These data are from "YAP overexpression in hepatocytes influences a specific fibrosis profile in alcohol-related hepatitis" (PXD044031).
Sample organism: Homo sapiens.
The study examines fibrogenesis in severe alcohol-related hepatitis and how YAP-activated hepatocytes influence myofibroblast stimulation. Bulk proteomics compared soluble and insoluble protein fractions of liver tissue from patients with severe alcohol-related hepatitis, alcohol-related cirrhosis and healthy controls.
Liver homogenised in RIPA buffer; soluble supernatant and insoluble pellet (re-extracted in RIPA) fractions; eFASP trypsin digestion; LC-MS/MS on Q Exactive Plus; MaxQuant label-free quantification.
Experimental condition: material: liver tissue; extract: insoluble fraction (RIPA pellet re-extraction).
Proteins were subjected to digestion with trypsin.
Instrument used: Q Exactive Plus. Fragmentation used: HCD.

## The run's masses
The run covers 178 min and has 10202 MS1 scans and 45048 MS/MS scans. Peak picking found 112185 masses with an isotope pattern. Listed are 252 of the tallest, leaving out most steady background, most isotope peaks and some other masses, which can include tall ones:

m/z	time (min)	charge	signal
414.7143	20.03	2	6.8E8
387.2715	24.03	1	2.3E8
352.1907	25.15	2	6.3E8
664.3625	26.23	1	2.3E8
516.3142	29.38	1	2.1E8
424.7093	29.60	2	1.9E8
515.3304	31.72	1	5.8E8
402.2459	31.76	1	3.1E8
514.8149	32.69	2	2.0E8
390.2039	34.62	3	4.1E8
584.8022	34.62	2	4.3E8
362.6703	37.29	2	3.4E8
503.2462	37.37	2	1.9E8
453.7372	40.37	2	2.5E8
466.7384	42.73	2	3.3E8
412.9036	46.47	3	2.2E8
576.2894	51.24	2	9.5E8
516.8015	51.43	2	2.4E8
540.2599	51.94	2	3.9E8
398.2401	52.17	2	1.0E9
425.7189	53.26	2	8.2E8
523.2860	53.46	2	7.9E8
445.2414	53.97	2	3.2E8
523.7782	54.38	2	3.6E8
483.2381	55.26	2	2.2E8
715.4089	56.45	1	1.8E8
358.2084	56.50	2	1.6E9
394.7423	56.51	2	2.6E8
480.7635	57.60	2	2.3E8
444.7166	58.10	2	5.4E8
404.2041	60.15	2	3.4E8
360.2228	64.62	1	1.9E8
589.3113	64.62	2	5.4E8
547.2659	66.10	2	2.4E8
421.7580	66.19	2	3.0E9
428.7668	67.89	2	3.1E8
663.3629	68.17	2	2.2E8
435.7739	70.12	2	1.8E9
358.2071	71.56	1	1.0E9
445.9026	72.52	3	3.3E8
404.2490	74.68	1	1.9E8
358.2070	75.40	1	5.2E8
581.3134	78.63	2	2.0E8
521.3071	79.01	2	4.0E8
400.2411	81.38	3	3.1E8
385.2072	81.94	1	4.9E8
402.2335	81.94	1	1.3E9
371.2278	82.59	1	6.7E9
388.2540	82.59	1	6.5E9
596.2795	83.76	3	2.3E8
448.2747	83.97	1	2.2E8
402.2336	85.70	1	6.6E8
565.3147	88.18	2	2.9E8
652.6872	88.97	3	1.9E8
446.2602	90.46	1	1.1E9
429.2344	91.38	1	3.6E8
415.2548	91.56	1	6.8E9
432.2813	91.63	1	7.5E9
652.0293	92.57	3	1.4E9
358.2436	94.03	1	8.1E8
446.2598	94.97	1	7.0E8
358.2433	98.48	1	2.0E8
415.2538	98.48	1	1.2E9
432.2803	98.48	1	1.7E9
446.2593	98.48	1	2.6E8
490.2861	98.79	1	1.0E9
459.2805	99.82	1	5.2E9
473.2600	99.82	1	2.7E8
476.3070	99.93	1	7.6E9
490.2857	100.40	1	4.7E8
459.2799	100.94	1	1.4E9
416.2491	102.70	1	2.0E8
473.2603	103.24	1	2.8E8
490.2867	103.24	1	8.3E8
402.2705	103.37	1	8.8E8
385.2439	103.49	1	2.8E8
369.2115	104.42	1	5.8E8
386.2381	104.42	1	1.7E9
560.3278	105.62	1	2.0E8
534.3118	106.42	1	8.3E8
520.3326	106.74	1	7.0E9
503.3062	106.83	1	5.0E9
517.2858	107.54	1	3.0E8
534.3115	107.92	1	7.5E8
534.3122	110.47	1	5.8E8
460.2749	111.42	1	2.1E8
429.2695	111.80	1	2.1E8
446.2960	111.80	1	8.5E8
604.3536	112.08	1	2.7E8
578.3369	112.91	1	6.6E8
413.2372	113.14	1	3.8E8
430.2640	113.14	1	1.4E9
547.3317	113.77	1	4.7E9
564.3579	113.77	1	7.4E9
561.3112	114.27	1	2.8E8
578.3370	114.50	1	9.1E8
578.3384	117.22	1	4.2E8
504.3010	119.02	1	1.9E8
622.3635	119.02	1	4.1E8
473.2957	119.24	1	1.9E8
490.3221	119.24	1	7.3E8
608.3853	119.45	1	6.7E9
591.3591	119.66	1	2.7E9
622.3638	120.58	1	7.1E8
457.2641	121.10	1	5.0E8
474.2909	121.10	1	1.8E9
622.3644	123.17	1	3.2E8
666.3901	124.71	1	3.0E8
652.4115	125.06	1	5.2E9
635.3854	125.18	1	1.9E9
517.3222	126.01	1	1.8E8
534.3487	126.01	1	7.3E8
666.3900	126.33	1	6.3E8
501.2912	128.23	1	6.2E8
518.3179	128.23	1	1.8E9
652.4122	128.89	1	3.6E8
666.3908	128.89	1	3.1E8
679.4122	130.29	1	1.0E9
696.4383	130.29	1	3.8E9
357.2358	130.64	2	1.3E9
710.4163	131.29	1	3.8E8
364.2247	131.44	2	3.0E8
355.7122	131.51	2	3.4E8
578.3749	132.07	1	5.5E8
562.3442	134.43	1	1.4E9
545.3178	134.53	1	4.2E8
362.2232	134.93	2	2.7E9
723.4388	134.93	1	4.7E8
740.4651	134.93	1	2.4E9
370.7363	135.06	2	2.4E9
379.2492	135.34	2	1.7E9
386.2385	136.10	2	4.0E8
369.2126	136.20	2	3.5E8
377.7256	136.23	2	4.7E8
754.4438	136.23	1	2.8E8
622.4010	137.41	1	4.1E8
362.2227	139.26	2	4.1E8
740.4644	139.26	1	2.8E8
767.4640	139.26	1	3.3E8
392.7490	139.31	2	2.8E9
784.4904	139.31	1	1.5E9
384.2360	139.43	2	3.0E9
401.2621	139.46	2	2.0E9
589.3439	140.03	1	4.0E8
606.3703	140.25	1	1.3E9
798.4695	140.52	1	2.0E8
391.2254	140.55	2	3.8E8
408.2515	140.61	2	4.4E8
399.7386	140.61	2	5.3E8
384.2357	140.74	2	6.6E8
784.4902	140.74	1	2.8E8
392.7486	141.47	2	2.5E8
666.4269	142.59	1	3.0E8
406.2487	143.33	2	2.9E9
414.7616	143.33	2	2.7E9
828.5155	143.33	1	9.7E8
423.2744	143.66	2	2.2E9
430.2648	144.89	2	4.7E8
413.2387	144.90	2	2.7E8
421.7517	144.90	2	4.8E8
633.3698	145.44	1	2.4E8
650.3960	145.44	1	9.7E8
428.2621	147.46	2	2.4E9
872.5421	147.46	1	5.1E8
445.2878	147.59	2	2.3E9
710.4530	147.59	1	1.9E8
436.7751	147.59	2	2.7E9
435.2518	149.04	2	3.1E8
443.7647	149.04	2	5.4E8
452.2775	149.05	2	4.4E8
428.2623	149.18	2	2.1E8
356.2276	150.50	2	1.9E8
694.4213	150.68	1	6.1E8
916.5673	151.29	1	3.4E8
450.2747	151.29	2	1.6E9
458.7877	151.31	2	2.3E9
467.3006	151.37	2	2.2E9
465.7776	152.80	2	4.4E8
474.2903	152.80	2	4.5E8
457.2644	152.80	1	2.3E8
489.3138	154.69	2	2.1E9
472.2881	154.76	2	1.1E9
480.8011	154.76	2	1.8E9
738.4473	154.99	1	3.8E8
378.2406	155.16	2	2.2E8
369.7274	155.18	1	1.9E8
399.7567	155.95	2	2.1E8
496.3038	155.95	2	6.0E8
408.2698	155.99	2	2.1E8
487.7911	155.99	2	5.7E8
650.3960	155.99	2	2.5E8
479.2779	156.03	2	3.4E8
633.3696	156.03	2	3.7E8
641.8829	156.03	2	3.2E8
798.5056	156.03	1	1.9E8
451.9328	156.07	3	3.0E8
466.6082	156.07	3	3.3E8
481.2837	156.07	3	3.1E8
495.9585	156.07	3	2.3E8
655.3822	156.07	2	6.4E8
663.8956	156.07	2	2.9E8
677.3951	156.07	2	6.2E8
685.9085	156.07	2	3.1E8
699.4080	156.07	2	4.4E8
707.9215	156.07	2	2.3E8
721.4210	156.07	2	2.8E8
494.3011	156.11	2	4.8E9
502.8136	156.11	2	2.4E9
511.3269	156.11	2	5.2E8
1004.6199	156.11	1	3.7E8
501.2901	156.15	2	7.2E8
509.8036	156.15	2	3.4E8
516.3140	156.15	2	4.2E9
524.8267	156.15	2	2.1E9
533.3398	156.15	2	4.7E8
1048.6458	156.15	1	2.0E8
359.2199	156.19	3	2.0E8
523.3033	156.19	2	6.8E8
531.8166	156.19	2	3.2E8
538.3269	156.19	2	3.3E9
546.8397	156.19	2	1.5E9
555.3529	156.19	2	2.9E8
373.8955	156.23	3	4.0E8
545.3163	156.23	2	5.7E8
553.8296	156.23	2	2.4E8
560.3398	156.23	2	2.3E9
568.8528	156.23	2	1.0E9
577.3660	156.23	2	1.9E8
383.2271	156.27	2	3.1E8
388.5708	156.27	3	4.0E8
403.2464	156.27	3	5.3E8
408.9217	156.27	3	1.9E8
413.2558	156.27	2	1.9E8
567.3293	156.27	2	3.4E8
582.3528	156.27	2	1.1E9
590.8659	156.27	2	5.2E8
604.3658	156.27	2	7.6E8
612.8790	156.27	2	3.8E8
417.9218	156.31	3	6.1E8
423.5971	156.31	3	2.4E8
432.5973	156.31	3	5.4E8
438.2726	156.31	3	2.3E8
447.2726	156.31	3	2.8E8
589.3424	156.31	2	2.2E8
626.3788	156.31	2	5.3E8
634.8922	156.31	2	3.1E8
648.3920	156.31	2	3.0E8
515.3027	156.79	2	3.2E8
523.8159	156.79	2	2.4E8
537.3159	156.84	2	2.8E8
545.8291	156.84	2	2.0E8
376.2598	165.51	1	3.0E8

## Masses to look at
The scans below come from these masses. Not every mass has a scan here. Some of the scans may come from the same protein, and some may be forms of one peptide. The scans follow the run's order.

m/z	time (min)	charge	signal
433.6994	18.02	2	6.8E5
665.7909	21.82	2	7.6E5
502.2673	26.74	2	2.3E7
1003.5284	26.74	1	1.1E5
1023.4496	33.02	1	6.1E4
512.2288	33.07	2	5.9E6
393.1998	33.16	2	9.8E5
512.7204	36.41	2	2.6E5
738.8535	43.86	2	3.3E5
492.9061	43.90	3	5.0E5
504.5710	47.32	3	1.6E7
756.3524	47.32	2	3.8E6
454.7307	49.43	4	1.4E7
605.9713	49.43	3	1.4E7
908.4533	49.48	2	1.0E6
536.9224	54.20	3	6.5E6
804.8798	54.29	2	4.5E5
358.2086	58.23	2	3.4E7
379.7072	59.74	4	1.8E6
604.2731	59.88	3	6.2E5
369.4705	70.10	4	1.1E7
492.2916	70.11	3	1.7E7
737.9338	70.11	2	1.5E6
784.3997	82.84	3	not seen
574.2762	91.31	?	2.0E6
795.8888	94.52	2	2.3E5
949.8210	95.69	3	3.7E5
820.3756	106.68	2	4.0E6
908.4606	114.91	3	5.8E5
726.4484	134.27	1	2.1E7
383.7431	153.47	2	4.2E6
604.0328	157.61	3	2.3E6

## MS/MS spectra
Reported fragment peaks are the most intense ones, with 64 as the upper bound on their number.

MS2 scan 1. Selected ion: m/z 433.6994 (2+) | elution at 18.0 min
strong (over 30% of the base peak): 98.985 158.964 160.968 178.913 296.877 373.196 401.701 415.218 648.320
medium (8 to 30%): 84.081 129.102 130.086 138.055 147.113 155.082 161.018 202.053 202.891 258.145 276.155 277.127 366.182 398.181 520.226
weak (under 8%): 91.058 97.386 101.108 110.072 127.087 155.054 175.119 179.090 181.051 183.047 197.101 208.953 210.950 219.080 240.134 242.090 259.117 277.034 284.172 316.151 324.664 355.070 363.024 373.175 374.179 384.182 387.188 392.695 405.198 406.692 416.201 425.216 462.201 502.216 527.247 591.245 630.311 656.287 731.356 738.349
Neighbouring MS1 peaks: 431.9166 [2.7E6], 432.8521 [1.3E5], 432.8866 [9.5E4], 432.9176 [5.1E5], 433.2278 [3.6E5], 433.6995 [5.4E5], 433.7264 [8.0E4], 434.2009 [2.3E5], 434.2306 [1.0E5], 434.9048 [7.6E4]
Peaks accounted for: 84.08 -> imm K-NH3; 101.11 -> imm K; 129.10 -> y1-H2O; 130.09 -> y1-NH3; 147.11 -> y1; 155.08 -> b2-CH4SO; 219.08 -> b2; 258.15 -> y2-H2O; 276.16 -> y2; 316.15 -> y5-NH3++; 324.66 -> y5++; 366.18 -> y6-CH4SO++; 387.19 -> y3-H2O; 398.18 -> y6++; 401.70 -> prec-CH4SO++; 405.20 -> y3; 462.20 -> b4; 502.22 -> y4-H2O; 520.23 -> y4; 527.25 -> b5-CH4SO; 591.25 -> b5; 630.31 -> y5-H2O; 648.32 -> y5; 656.29 -> b6-CH4SO; 731.36 -> y6-CH4SO
Match: AM[Oxidation]KDEEK (99%)
Protein: Tropomyosin alpha-4 chain (TPM4, P67936) (or a close relative)

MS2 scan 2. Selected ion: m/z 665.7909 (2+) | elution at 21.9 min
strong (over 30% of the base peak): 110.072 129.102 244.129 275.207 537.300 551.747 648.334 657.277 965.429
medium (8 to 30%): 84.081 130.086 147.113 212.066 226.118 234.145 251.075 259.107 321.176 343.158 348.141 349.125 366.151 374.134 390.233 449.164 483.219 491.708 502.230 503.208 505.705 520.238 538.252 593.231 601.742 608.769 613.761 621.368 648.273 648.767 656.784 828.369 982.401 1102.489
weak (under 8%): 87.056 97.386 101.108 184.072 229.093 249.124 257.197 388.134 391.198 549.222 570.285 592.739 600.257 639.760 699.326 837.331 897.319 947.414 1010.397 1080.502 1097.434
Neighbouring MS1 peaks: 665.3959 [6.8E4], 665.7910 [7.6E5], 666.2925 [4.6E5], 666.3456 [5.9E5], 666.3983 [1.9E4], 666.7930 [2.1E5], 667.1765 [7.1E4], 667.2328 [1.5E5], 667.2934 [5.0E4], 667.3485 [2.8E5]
Peaks accounted for: 84.08 -> imm K-NH3; 87.06 -> a1; 101.11 -> imm K; 110.07 -> imm H; 129.10 -> y1-H2O; 130.09 -> y1-NH3; 147.11 -> y1; 212.07 -> b2-NH3; 229.09 -> b2; 234.15 -> y2; 321.18 -> y3; 348.14 -> b3-H2O; 349.13 -> b3-NH3; 366.15 -> b3; 449.16 -> b7++; 483.22 -> y8++; 503.21 -> b4; 505.71 -> b8++; 549.22 -> b9++; 551.75 -> y9++; 592.74 -> b10++; 600.26 -> y10-NH3++; 608.77 -> y10++; 656.78 -> prec-H2O++; 657.28 -> prec-NH3++; 699.33 -> y6; 828.37 -> y7; 897.32 -> b7; 947.41 -> y8-H2O; 965.43 -> y8; 1010.40 -> b8; 1097.43 -> b9; 1102.49 -> y9
Match: NNHHEENISSK plus a sodium ion in place of a proton (+21.982 Da), site not determined (90%)
Protein: Spectrin alpha chain, non-erythrocytic 1 (SPTAN1, Q13813)

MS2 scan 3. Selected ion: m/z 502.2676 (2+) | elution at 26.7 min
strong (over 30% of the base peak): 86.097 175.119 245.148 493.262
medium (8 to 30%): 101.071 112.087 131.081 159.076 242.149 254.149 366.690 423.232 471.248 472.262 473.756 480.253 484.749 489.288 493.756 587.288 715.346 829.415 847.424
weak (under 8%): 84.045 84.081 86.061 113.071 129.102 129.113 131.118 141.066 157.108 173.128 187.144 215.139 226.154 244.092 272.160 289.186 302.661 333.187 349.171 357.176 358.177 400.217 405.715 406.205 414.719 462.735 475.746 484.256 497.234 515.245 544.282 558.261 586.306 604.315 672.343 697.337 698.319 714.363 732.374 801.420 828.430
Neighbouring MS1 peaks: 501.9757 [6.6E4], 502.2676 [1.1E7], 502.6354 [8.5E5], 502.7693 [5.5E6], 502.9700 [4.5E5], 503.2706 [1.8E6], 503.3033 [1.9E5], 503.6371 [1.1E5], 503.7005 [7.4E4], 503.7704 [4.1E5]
Peaks accounted for: 84.05 -> imm Q-NH3; 86.10 -> imm L/I; 101.07 -> imm Q; 112.09 -> imm R-NH3; 129.11 -> imm R; 131.08 -> a2; 141.07 -> b2-H2O; 157.11 -> y1-H2O; 159.08 -> b2; 175.12 -> y1; 187.14 -> TL-CO internal; 215.14 -> TL internal; 242.15 -> LQ internal; 244.09 -> QD internal; 245.15 -> y4++; 254.15 -> b3-H2O; 272.16 -> b3; 302.66 -> y5++; 357.18 -> LQD internal; 358.18 -> y6-NH3++; 366.69 -> y6++; 400.22 -> b4; 406.21 -> b8-H2O++; 414.72 -> y7-NH3++; 423.23 -> y7++; 472.26 -> y4-NH3; 473.76 -> y8++; 489.29 -> y4; 493.26 -> prec-H2O++; 493.76 -> prec-NH3++; 497.23 -> b5-H2O; 515.25 -> b5; 586.31 -> y5-H2O; 587.29 -> y5-NH3; 604.32 -> y5; 714.36 -> y6-H2O; 715.35 -> y6-NH3; 732.37 -> y6; 801.42 -> a8; 828.43 -> y7-NH3; 829.42 -> b8
Match: GTLQDGTRR (99%)
Protein: All-trans-retinol dehydrogenase [NAD(+)] ADH1B (ADH1B, P00325) (or a close relative)

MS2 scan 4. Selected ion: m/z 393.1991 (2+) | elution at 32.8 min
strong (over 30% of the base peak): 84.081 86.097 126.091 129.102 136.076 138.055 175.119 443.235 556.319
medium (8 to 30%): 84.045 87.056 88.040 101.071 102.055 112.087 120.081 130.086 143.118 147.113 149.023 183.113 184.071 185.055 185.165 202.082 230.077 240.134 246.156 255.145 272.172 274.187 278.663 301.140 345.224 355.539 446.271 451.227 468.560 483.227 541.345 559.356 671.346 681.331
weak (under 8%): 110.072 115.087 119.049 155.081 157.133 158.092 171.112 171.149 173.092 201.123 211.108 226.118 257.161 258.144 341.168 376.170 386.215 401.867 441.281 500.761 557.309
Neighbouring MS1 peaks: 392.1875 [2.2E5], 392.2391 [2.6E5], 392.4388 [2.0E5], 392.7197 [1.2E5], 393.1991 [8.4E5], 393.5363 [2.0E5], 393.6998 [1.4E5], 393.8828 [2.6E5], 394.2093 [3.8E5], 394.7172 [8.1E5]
Peaks accounted for: 86.10 -> imm L/I; 87.06 -> a1; 88.04 -> imm D; 112.09 -> imm R-NH3; 158.09 -> y1-NH3; 175.12 -> y1; 202.08 -> a2; 230.08 -> b2; 255.15 -> y2-NH3; 272.17 -> y2; 278.66 -> y5++; 386.22 -> y3; 443.24 -> y4; 556.32 -> y5; 671.35 -> y6
Match: NDLGNPR (99%)
Protein: All-trans-retinol dehydrogenase [NAD(+)] ADH1B (ADH1B, P00325) (or a close relative)

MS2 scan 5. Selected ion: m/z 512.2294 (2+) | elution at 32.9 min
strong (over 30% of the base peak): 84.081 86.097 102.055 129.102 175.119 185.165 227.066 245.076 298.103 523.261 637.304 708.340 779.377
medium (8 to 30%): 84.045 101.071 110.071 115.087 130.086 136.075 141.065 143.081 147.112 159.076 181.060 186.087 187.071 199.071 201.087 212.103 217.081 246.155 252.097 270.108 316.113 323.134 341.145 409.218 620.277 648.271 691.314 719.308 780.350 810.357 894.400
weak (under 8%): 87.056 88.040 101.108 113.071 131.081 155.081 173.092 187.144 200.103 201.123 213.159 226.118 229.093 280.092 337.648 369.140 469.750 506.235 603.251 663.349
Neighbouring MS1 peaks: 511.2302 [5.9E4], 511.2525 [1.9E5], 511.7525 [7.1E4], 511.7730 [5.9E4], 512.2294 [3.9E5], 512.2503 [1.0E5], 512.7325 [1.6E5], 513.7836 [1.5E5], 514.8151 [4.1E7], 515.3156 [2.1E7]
Peaks accounted for: 84.05 -> imm E-H2O; 87.06 -> imm N; 88.04 -> imm D; 102.06 -> a1; 115.09 -> AA-CO internal; 136.08 -> imm Y; 143.08 -> AA internal; 159.08 -> DA-CO internal; 175.12 -> y1; 186.09 -> AN internal; 187.07 -> DA internal; 217.08 -> a2; 227.07 -> b2-H2O; 229.09 -> NN internal; 245.08 -> b2; 246.16 -> y2; 298.10 -> b3-H2O; 316.11 -> b3; 369.14 -> b4-H2O; 409.22 -> y3; 506.24 -> y4-NH3; 523.26 -> y4; 620.28 -> y5-NH3; 637.30 -> y5; 691.31 -> y6-NH3; 708.34 -> y6; 779.38 -> y7; 894.40 -> y8
Match: EDAANNYAR (99%)
Protein: Tubulin alpha-1A chain (TUBA1A, Q71U36) (or a close relative)

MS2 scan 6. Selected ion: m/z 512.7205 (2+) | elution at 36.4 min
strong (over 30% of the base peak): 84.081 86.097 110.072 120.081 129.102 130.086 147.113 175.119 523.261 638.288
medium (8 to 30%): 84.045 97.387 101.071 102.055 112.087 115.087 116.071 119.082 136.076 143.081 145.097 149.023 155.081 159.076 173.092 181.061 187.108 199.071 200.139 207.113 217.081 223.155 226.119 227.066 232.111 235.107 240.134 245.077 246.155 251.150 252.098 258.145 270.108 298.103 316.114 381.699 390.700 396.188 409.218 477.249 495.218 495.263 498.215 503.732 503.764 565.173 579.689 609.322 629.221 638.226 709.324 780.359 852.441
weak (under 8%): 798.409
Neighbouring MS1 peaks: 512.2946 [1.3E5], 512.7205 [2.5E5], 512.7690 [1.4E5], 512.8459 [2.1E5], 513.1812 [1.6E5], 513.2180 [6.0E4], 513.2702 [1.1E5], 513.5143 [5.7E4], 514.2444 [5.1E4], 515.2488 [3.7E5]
Relative to scan 5, the neutral mass is about 0.98 Da heavier. Recurring here: scan 5's b2, b3, y1, y2, y3 and y4. Moved by the same mass: that scan's y5 to 638.29, y6 to 709.32, y7 to 780.36.
Peaks accounted for: 84.05 -> imm E-H2O; 102.06 -> a1; 112.09 -> imm R-NH3; 136.08 -> imm Y; 175.12 -> y1; 217.08 -> a2; 227.07 -> b2-H2O; 245.08 -> b2; 246.16 -> y2; 298.10 -> b3-H2O; 316.11 -> b3; 409.22 -> y3; 523.26 -> y4; 638.29 -> y5; 709.32 -> y6; 780.36 -> y7
Match: EDAAN[Deamidated]NYAR (98%)
Protein: Tubulin alpha-1A chain (TUBA1A, Q71U36) (or a close relative)

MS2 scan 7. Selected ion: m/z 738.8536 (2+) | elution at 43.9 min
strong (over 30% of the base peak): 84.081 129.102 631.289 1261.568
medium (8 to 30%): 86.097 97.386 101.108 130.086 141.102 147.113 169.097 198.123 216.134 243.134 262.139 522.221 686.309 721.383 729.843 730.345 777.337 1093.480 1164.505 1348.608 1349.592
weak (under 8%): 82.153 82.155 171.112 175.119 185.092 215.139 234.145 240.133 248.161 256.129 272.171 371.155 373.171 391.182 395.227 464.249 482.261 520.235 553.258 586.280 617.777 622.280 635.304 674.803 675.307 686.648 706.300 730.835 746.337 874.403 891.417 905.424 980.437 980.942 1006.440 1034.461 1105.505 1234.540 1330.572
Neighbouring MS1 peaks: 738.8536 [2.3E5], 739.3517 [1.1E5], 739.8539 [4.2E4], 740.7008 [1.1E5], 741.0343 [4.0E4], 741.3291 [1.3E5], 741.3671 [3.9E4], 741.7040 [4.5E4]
Peaks accounted for: 84.08 -> imm K-NH3; 101.11 -> a1; 129.10 -> y1-H2O; 130.09 -> y1-NH3; 147.11 -> y1; 198.12 -> b2-H2O; 216.13 -> b2; 256.13 -> SPA internal; 622.28 -> y12-H2O++; 631.29 -> y12++; 674.80 -> y13++; 675.31 -> y13++ 13C; 729.84 -> prec-H2O++; 730.35 -> prec-NH3++; 1006.44 -> y9; 1093.48 -> y10; 1164.51 -> y11; 1261.57 -> y12; 1330.57 -> b13; 1348.61 -> y13
Match: KSPASGQGPM[Oxidation]C[Carbamidomethyl]NVK (90%)
Protein: A disintegrin and metalloproteinase with thrombospondin motifs 4 (ADAMTS4, O75173)

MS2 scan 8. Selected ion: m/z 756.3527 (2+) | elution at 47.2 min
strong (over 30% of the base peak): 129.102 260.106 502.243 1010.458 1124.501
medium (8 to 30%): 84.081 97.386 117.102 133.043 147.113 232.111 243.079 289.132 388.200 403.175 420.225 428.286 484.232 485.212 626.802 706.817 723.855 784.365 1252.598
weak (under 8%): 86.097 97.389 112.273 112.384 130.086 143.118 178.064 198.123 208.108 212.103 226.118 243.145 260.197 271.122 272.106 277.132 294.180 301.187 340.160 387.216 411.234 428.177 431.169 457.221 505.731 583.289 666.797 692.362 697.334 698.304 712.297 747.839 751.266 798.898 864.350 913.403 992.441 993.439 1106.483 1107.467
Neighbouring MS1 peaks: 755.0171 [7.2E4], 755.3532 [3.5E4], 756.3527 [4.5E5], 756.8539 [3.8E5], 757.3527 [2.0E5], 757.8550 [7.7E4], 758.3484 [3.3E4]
Peaks accounted for: 84.08 -> imm K-NH3; 86.10 -> imm L/I; 129.10 -> y1-H2O; 130.09 -> y1-NH3; 133.04 -> imm C(cam); 147.11 -> y1; 212.10 -> NP internal; 232.11 -> a2; 243.15 -> KN internal; 260.11 -> b2; 260.20 -> y2; 289.13 -> C[Carbamidomethyl]K internal; 388.20 -> b3; 403.18 -> C[Carbamidomethyl]KN internal; 420.23 -> y3; 428.18 -> NPES internal; 484.23 -> b4-H2O; 485.21 -> b4-NH3; 502.24 -> b4; 505.73 -> y8++; 583.29 -> y4; 626.80 -> y10++; 697.33 -> y5; 698.30 -> y11-NH3++; 706.82 -> y11++; 747.84 -> prec-NH3++; 751.27 -> PESNYC[Carbamidomethyl] internal; 784.37 -> y6; 913.40 -> y7; 992.44 -> y8-H2O; 993.44 -> y8-NH3; 1010.46 -> y8; 1106.48 -> y9-H2O; 1107.47 -> y9-NH3; 1124.50 -> y9; 1252.60 -> y10
Match: VC[Carbamidomethyl]KNPESNYC[Carbamidomethyl]LK (99%)
Protein: All-trans-retinol dehydrogenase [NAD(+)] ADH1B (ADH1B, P00325)

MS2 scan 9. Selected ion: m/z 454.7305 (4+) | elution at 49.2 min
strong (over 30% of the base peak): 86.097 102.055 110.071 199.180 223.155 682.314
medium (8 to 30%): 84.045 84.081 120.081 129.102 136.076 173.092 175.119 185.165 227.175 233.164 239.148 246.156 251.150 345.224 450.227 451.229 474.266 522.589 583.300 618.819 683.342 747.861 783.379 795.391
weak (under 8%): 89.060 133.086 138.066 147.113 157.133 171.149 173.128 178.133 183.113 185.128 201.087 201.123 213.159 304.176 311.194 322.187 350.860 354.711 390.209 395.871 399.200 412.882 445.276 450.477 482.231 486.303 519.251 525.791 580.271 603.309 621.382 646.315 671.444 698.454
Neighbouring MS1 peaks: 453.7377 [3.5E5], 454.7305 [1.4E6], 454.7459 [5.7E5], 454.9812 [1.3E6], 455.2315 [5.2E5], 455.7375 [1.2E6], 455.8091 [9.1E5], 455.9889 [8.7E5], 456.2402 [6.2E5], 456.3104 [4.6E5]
Peaks accounted for: 84.05 -> imm E-H2O; 84.08 -> imm K-NH3; 86.10 -> imm L/I; 102.06 -> imm E; 110.07 -> imm H; 136.08 -> imm Y; 157.13 -> IA-CO internal; 173.09 -> AE-CO internal; 175.12 -> y1; 185.13 -> IA internal; 201.09 -> AE internal; 223.16 -> a2; 246.16 -> y2; 251.15 -> b2; 304.18 -> b3-H2O; 322.19 -> b3; 345.22 -> y3; 350.86 -> y8+++; 412.88 -> y10+++; 450.23 -> prec-H2O++++; 450.48 -> prec-NH3++++; 451.23 -> b4; 474.27 -> y4; 522.59 -> y13+++; 525.79 -> y8++; 580.27 -> b5; 583.30 -> y9++; 603.31 -> y5; 618.82 -> y10++; 683.34 -> y11++; 747.86 -> y12++; 783.38 -> y13++
Match: HIAEEADRKYEEVAR (99%)
Protein: Tropomyosin alpha-4 chain (TPM4, P67936) (or a close relative)

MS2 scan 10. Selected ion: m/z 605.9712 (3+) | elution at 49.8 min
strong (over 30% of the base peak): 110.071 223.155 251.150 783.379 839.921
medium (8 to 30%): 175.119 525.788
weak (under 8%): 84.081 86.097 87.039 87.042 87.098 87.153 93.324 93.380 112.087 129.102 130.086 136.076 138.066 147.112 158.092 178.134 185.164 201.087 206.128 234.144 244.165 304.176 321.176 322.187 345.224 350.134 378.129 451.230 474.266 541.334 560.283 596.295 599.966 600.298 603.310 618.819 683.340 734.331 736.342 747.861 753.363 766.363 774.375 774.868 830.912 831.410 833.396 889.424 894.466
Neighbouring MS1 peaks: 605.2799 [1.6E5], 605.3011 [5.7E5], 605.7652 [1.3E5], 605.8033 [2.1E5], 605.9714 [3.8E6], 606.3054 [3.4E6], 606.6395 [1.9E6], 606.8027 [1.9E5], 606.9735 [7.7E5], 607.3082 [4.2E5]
The same neutral mass as scan 9, at another charge. The peaks in common include scan 9's y3, y4, y5, y8++, y10++, y11++, y12++ and y13++.
Peaks accounted for: 84.08 -> imm K-NH3; 86.10 -> imm L/I; 110.07 -> imm H; 112.09 -> imm R-NH3; 136.08 -> imm Y; 158.09 -> y1-NH3; 175.12 -> y1; 201.09 -> AE internal; 223.16 -> a2; 251.15 -> b2; 304.18 -> b3-H2O; 322.19 -> b3; 345.22 -> y3; 451.23 -> b4; 474.27 -> y4; 525.79 -> y8++; 560.28 -> y14+++; 599.97 -> prec-H2O+++; 600.30 -> prec-NH3+++; 603.31 -> y5; 618.82 -> y10++; 683.34 -> y11++; 736.34 -> b12++; 747.86 -> y12++; 774.38 -> y13-H2O++; 774.87 -> y13-NH3++; 783.38 -> y13++; 830.91 -> y14-H2O++; 831.41 -> y14-NH3++; 839.92 -> y14++; 894.47 -> y7
Match: HIAEEADRKYEEVAR (99%)
Protein: Tropomyosin alpha-4 chain (TPM4, P67936) (or a close relative)

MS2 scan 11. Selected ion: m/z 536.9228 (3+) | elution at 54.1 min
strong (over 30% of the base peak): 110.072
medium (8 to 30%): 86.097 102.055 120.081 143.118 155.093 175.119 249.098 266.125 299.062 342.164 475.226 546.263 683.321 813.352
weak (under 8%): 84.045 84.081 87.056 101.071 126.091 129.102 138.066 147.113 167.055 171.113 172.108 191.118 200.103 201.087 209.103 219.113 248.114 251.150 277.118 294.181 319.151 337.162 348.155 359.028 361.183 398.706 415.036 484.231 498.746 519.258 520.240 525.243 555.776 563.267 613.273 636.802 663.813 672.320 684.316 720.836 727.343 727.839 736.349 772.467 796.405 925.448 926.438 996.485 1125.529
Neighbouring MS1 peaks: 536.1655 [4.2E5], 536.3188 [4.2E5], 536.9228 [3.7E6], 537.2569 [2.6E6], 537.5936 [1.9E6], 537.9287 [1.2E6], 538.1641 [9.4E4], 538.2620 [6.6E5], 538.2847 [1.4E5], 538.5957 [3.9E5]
Peaks accounted for: 84.05 -> imm E-H2O; 86.10 -> imm L/I; 87.06 -> imm N; 101.07 -> imm Q; 102.06 -> imm E; 110.07 -> imm H; 120.08 -> imm F; 172.11 -> QA-CO internal; 175.12 -> y1; 191.12 -> AF-CO internal; 200.10 -> QA internal; 201.09 -> EA internal; 209.10 -> HA internal; 219.11 -> AF internal; 248.11 -> b2-H2O; 249.10 -> b2-NH3; 251.15 -> LH internal; 266.13 -> b2; 277.12 -> FE internal; 319.15 -> b3-H2O; 337.16 -> b3; 342.16 -> y6++; 348.16 -> AFE internal; 361.18 -> y3; 398.71 -> y7++; 475.23 -> y4; 484.23 -> b4; 498.75 -> y9++; 546.26 -> y5; 563.27 -> y10++; 613.27 -> b5; 636.80 -> y11++; 663.81 -> y12-NH3++; 672.32 -> y12++; 683.32 -> y6; 684.32 -> b6; 727.34 -> y13-H2O++; 727.84 -> y13-NH3++; 736.35 -> y13++; 796.41 -> y7; 813.35 -> b7; 925.45 -> y8; 926.44 -> b8; 996.49 -> y9; 1125.53 -> y10
Match: HQAFEAELHANADR (99%)
Protein: Spectrin alpha chain, non-erythrocytic 1 (SPTAN1, Q13813)

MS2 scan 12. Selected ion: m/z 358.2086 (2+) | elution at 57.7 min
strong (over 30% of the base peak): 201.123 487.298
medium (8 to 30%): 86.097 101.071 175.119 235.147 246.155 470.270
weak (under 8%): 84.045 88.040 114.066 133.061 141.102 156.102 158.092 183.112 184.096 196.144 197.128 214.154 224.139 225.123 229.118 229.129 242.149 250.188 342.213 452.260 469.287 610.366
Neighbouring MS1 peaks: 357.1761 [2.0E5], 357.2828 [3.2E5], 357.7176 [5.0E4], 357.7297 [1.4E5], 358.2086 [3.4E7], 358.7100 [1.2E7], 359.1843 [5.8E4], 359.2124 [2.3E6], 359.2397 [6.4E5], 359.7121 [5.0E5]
Peaks accounted for: 86.10 -> imm L/I; 88.04 -> a1; 158.09 -> y1-NH3; 175.12 -> y1; 201.12 -> a2; 229.12 -> b2; 229.13 -> y2-NH3; 242.15 -> IGA internal; 246.16 -> y2; 342.21 -> y3-NH3; 487.30 -> y5
Match: DIGAIAR (35%); alternatively DLGALAR (35%)
The I/L forms fit the peaks equally well.
Protein: C-X-C chemokine receptor type 3 (CXCR3, P49682) (or a close relative), if the peptide is right

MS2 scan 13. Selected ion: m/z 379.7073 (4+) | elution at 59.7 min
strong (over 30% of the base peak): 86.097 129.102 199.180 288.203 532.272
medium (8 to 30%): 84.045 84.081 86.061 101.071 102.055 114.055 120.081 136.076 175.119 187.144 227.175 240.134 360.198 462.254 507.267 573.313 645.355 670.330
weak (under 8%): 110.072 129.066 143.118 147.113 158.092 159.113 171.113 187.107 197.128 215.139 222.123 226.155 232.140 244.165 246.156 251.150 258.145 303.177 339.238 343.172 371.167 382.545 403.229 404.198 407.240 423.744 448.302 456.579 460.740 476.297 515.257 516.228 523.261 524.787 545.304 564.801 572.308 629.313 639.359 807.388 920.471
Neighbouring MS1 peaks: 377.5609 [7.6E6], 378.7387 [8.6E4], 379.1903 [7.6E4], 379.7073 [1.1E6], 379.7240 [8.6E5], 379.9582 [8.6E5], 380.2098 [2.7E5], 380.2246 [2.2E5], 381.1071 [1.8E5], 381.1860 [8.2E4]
Peaks accounted for: 84.05 -> imm E-H2O; 84.08 -> imm K-NH3; 86.06 -> a1; 86.10 -> imm L/I; 102.06 -> imm E; 110.07 -> imm H; 114.06 -> b1; 120.08 -> imm F; 136.08 -> imm Y; 158.09 -> y1-NH3; 175.12 -> y1; 226.16 -> KP internal; 240.13 -> EK-H2O internal; 246.16 -> y2; 251.15 -> LH internal; 258.15 -> EK internal; 339.24 -> PKL internal; 343.17 -> y3-NH3; 360.20 -> y3; 382.55 -> y9+++; 404.20 -> y6++; 423.74 -> b7++; 460.74 -> y7++; 476.30 -> PKLH internal; 507.27 -> y4; 524.79 -> y8++; 564.80 -> y9-NH3++; 573.31 -> y9++; 639.36 -> PKLHY internal; 670.33 -> y5; 807.39 -> y6; 920.47 -> y7
Match: [Acetyl]-AEKPKLHYFNAR (99%)
Protein: Glutathione S-transferase A1 (GSTA1, P08263)

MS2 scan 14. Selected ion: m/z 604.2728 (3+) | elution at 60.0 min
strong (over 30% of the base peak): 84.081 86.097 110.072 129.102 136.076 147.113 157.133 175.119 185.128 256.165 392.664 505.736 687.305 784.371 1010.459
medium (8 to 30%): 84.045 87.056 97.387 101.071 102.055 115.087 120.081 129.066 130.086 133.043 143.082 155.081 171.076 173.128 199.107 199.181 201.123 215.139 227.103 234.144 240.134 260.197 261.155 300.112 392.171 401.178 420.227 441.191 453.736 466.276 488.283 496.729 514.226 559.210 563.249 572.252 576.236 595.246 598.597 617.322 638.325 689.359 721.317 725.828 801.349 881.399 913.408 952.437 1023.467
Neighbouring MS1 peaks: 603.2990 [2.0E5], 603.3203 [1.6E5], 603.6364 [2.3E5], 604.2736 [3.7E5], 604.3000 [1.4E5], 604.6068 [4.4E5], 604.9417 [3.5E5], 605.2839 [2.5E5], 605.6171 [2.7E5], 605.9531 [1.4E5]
Compared with scan 8, the neutral mass is about 299.11 Da heavier. The peaks in common include that scan's y1, y2, y3, y6, y7, y8 and y8++. Shifted by that mass: scan 8's b2 to 559.21 (b4 here), b3 to 687.31 (b5 here), b4 to 801.35 (b6 here).
Peaks accounted for: 84.05 -> imm E-H2O; 84.08 -> imm K-NH3; 86.10 -> imm L/I; 87.06 -> imm N; 102.06 -> imm E; 129.10 -> y1-H2O; 130.09 -> y1-NH3; 133.04 -> imm C(cam); 136.08 -> imm Y; 147.11 -> y1; 199.11 -> PE-CO internal; 227.10 -> PE internal; 260.20 -> y2; 300.11 -> b2; 392.17 -> b6-H2O++; 392.66 -> b6-NH3++; 401.18 -> b6++; 420.23 -> y3; 441.19 -> b7-NH3++; 496.73 -> y8-H2O++; 505.74 -> y8++; 514.23 -> b8++; 559.21 -> b4; 598.60 -> prec-NH3+++; 687.31 -> b5; 784.37 -> y6; 801.35 -> b6; 913.41 -> y7; 1010.46 -> y8
Match: C[Pyro-carbamidomethyl]RVC[Carbamidomethyl]KNPESNYC[Carbamidomethyl]LK (75%)
Protein: All-trans-retinol dehydrogenase [NAD(+)] ADH1B (ADH1B, P00325), if the peptide is right

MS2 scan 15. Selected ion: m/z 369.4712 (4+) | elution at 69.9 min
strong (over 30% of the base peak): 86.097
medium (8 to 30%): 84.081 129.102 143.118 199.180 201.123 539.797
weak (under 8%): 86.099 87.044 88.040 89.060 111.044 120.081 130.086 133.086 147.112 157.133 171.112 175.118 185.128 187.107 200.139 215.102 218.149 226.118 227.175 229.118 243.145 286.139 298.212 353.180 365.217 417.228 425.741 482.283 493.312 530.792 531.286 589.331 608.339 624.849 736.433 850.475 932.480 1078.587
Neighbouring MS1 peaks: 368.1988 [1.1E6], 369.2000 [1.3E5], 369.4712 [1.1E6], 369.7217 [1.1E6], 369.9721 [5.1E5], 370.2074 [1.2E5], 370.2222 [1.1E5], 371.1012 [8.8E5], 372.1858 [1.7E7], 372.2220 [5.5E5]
Peaks accounted for: 84.08 -> imm K-NH3; 86.10 -> imm L/I; 88.04 -> imm D; 120.08 -> imm F; 129.10 -> y1-H2O; 130.09 -> y1-NH3; 143.12 -> AV-CO internal; 147.11 -> y1; 157.13 -> IA-CO internal; 171.11 -> AV internal; 185.13 -> IA internal; 187.11 -> VD-CO internal; 199.18 -> a2; 200.14 -> y2-H2O; 201.12 -> y2-NH3; 215.10 -> VD internal; 218.15 -> y2; 227.18 -> b2; 229.12 -> DI internal; 243.15 -> NK internal; 286.14 -> AVD internal; 298.21 -> b3; 365.22 -> y3; 417.23 -> y7-NH3++; 425.74 -> y7++; 482.28 -> y8++; 493.31 -> y4; 530.79 -> y9-H2O++; 531.29 -> y9-NH3++; 539.80 -> y9++; 589.33 -> y10++; 608.34 -> y5; 624.85 -> y11++; 736.43 -> y6; 850.48 -> y7; 1078.59 -> y9
Match: IIAVDINKDKFAK (99%)
Protein: All-trans-retinol dehydrogenase [NAD(+)] ADH1B (ADH1B, P00325) (or a close relative)

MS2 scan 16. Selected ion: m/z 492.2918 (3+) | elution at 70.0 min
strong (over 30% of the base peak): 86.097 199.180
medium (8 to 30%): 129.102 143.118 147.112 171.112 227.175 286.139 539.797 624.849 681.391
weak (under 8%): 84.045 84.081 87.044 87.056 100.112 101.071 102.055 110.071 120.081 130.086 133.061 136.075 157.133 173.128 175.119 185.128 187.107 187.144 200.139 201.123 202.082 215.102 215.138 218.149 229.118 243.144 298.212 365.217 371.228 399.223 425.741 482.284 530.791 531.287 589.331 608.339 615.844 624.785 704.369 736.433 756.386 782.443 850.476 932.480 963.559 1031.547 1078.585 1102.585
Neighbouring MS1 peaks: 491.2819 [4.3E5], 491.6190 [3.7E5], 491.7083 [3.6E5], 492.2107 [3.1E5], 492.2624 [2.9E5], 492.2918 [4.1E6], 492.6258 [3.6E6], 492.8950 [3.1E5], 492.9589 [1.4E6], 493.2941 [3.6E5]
The same neutral mass as scan 15, in a different charge state and at about the same time. Recurring here: scan 15's y6, y7, y7++, y8++, y9, y9++, y10++ and y11++.
Peaks accounted for: 84.08 -> imm K-NH3; 86.10 -> imm L/I; 87.06 -> imm N; 120.08 -> imm F; 129.10 -> y1-H2O; 130.09 -> y1-NH3; 143.12 -> AV-CO internal; 147.11 -> y1; 157.13 -> IA-CO internal; 171.11 -> AV internal; 185.13 -> IA internal; 187.11 -> VD-CO internal; 199.18 -> a2; 200.14 -> y2-H2O; 201.12 -> y2-NH3; 215.10 -> VD internal; 218.15 -> y2; 227.18 -> b2; 229.12 -> DI internal; 243.14 -> NK internal; 286.14 -> AVD internal; 298.21 -> b3; 365.22 -> y3; 399.22 -> IAVD internal; 425.74 -> y7++; 482.28 -> y8++; 530.79 -> y9-H2O++; 531.29 -> y9-NH3++; 539.80 -> y9++; 589.33 -> y10++; 608.34 -> y5; 615.84 -> y11-H2O++; 624.85 -> y11++; 681.39 -> y12++; 736.43 -> y6; 850.48 -> y7; 963.56 -> y8; 1078.59 -> y9
Match: IIAVDINKDKFAK (99%)
Protein: All-trans-retinol dehydrogenase [NAD(+)] ADH1B (ADH1B, P00325) (or a close relative)

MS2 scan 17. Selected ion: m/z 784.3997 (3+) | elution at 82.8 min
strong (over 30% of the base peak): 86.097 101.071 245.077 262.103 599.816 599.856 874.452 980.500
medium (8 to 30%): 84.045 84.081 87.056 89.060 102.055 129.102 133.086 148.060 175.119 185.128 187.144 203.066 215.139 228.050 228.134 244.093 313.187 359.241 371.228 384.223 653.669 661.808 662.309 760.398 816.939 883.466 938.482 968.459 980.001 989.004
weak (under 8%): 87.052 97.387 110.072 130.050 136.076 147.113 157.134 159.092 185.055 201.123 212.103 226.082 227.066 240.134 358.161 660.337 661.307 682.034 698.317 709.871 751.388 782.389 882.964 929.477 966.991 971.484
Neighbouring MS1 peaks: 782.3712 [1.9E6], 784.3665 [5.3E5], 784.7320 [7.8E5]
Peaks accounted for: 84.05 -> imm E-H2O; 84.08 -> imm K-NH3; 86.10 -> imm L/I; 87.06 -> imm N; 101.07 -> imm Q; 102.06 -> imm E; 110.07 -> imm H; 130.05 -> y1-H2O; 148.06 -> y1; 157.13 -> a2; 185.13 -> b2; 187.14 -> TL-CO internal; 215.14 -> TL internal; 228.13 -> LN internal; 244.09 -> y2-H2O; 245.08 -> y2-NH3; 262.10 -> y2; 313.19 -> b3; 358.16 -> y3-NH3; 384.22 -> b4; 709.87 -> b13++; 751.39 -> b14-H2O++; 760.40 -> b14++; 782.39 -> y14-H2O++; 816.94 -> b15++; 874.45 -> b16++; 929.48 -> b17-H2O++; 938.48 -> b17++; 980.00 -> b18-H2O++; 980.50 -> b18-NH3++; 989.00 -> b18++
Match: LAQAKEENVGLHQTLDQTLNE (99%)
Protein: Tropomyosin alpha-4 chain (TPM4, P67936)

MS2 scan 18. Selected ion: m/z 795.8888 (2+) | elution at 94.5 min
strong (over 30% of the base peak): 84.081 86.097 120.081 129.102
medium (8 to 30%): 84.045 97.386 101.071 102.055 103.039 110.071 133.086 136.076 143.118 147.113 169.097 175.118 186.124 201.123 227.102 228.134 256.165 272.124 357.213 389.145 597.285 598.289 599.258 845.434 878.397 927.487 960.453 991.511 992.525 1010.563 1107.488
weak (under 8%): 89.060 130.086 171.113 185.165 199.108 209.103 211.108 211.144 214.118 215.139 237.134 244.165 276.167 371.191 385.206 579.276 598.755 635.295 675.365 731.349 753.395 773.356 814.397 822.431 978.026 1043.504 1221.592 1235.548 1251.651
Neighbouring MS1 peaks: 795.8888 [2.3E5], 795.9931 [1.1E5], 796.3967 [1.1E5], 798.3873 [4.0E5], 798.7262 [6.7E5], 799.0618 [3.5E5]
Peaks accounted for: 84.08 -> imm K-NH3; 86.10 -> imm L/I; 129.10 -> a2; 130.09 -> y1-NH3; 147.11 -> y1; 201.12 -> y2-NH3; 228.13 -> LGG internal; 272.12 -> b3; 357.21 -> a4; 385.21 -> b4; 635.30 -> y7; 731.35 -> y8-NH3; 845.43 -> y9; 960.45 -> y10; 1107.49 -> y11
Match: GVDIVM[Oxidation]DPLGGSDTAK (90%)
Protein: Synaptic vesicle membrane protein VAT-1 homolog (VAT1, Q99536)

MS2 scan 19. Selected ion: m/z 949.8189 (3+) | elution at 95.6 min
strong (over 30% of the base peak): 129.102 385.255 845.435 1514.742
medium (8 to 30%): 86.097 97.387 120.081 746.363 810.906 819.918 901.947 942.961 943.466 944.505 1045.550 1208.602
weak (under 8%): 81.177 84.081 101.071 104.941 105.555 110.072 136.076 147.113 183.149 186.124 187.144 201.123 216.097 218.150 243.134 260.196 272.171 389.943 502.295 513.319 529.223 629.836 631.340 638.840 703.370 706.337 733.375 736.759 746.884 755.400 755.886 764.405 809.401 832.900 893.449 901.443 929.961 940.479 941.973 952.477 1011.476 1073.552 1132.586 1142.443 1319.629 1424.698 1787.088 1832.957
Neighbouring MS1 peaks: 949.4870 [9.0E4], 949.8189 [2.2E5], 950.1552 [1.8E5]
Peaks accounted for: 84.08 -> imm K-NH3; 86.10 -> imm L/I; 101.07 -> imm Q; 110.07 -> imm H; 120.08 -> imm F; 129.10 -> y1-H2O; 136.08 -> imm Y; 147.11 -> y1; 186.12 -> b2; 201.12 -> y2-NH3; 216.10 -> SQ internal; 218.15 -> y2; 502.30 -> y5; 629.84 -> b12-H2O++; 631.34 -> y6; 638.84 -> b12++; 703.37 -> b13-H2O++; 746.36 -> y7; 746.88 -> b14-H2O++; 755.89 -> b14++; 810.91 -> b15-H2O++; 819.92 -> b15++; 845.44 -> y8; 901.44 -> b16++; 901.95 -> b16++ 13C; 942.96 -> b17-H2O++; 943.47 -> prec-H2O+++; 944.51 -> y9; 1045.55 -> y10; 1208.60 -> y11; 1319.63 -> y12-NH3
Match: GKPIHHFLGTSTFSQYTVVDENAVAK selected as M+1 (65%); alternatively GKPIHHFLGTSTFSQ[Deamidated]YTVVDENAVAK (25%)
The extra dalton could be deamidation or an isotope peak.
Protein: All-trans-retinol dehydrogenase [NAD(+)] ADH1B (ADH1B, P00325)

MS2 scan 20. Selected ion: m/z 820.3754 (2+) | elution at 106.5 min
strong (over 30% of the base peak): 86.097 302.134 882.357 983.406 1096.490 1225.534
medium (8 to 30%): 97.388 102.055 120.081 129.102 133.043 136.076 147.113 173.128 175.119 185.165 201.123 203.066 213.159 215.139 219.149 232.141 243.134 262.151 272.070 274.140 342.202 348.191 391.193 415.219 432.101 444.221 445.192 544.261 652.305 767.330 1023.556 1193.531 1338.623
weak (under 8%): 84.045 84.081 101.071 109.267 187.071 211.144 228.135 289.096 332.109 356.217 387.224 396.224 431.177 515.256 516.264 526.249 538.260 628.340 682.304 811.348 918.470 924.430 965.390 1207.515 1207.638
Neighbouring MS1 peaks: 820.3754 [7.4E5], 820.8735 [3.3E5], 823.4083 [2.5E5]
Peaks accounted for: nothing assigned
Match: no reliable match

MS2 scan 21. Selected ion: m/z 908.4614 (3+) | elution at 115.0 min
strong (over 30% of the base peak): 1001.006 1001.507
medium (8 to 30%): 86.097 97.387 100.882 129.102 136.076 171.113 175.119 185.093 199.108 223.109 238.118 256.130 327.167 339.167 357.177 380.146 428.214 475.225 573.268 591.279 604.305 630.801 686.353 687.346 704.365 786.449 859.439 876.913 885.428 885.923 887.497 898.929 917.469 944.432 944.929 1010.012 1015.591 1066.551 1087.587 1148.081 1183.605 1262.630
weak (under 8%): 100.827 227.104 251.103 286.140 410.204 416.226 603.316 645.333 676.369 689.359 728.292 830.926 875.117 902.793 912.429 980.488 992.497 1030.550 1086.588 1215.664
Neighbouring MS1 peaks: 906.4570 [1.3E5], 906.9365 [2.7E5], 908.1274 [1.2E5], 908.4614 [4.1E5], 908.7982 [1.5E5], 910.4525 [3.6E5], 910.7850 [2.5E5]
Peaks accounted for: 86.10 -> imm L/I; 175.12 -> y1; 645.33 -> b14++; 686.35 -> b7-H2O; 704.37 -> b7; 1001.01 -> y20-H2O++; 1001.51 -> y20-NH3++; 1010.01 -> y20++
Match: AQRPHGGAEASGGLRFGASAAQGWRAR selected as M+1 (20%); alternatively EYQALQRAYALLQEQVGGTLDAER selected as M+1 (15%)
More than one sequence is compatible with the scan.

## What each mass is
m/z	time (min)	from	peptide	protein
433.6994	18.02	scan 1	AM[Oxidation]KDEEK	TPM4 (or a close relative)
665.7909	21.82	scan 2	NNHHEENISSK and a sodium ion in place of a proton (+21.982 Da), position not fixed by the fragments	SPTAN1
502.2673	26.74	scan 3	GTLQDGTRR	ADH1B (or a close relative)
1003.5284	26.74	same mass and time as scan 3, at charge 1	GTLQDGTRR	ADH1B (or a close relative)
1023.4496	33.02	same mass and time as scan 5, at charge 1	EDAANNYAR	TUBA1A (or a close relative)
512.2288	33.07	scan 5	EDAANNYAR	TUBA1A (or a close relative)
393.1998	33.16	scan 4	NDLGNPR	ADH1B (or a close relative)
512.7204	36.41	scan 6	EDAAN[Deamidated]NYAR	TUBA1A (or a close relative)
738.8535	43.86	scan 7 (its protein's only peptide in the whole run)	KSPASGQGPM[Oxidation]C[Carbamidomethyl]NVK	ADAMTS4 (rests on one peptide)
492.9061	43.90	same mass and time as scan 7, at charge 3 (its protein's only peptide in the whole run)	KSPASGQGPM[Oxidation]C[Carbamidomethyl]NVK	ADAMTS4 (rests on one peptide)
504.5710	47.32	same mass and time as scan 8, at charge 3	VC[Carbamidomethyl]KNPESNYC[Carbamidomethyl]LK	ADH1B
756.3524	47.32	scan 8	VC[Carbamidomethyl]KNPESNYC[Carbamidomethyl]LK	ADH1B
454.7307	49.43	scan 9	HIAEEADRKYEEVAR	TPM4 (or a close relative)
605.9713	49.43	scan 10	HIAEEADRKYEEVAR	TPM4 (or a close relative)
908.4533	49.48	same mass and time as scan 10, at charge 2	HIAEEADRKYEEVAR	TPM4 (or a close relative)
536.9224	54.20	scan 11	HQAFEAELHANADR	SPTAN1
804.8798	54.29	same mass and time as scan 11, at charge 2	HQAFEAELHANADR	SPTAN1
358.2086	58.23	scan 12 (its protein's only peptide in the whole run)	DIGAIAR (only a guess)	CXCR3 (or a close relative), if the peptide is right (rests on one peptide)
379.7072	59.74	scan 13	[Acetyl]-AEKPKLHYFNAR	GSTA1
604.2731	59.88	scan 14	C[Pyro-carbamidomethyl]RVC[Carbamidomethyl]KNPESNYC[Carbamidomethyl]LK (uncertain)	ADH1B, if the peptide is right
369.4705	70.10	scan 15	IIAVDINKDKFAK	ADH1B (or a close relative)
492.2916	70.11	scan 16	IIAVDINKDKFAK	ADH1B (or a close relative)
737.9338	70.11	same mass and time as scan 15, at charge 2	IIAVDINKDKFAK	ADH1B (or a close relative)
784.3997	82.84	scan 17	LAQAKEENVGLHQTLDQTLNE	TPM4
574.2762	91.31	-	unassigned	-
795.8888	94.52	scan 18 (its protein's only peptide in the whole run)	GVDIVM[Oxidation]DPLGGSDTAK	VAT1 (rests on one peptide)
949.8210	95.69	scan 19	GKPIHHFLGTSTFSQYTVVDENAVAK selected as M+1 (uncertain)	ADH1B
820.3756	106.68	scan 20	unassigned	-
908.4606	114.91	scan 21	AQRPHGGAEASGGLRFGASAAQGWRAR selected as M+1 (only a guess)	-
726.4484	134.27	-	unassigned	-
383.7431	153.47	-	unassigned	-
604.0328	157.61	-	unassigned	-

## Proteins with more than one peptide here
- Scans 1, 9, 10 and 17: 3 peptides of Tropomyosin alpha-4 chain (TPM4, P67936). These scans cover residues 98-104, 117-131 and 224-244 of its 248 residues. 2 of the peptides could also come from a close relative.
- Scans 2 and 11: 2 peptides of Spectrin alpha chain, non-erythrocytic 1 (SPTAN1, Q13813). These scans cover residues 1592-1605 and 1940-1950 of its 2472 residues.
- Scans 3, 4, 8, 15, 16 and 19: 5 peptides of All-trans-retinol dehydrogenase [NAD(+)] ADH1B (ADH1B, P00325). These scans cover residues 103-130, 135-160 and 220-232 of its 375 residues. 3 of the peptides could also come from a close relative. Scan 14 may belong here too.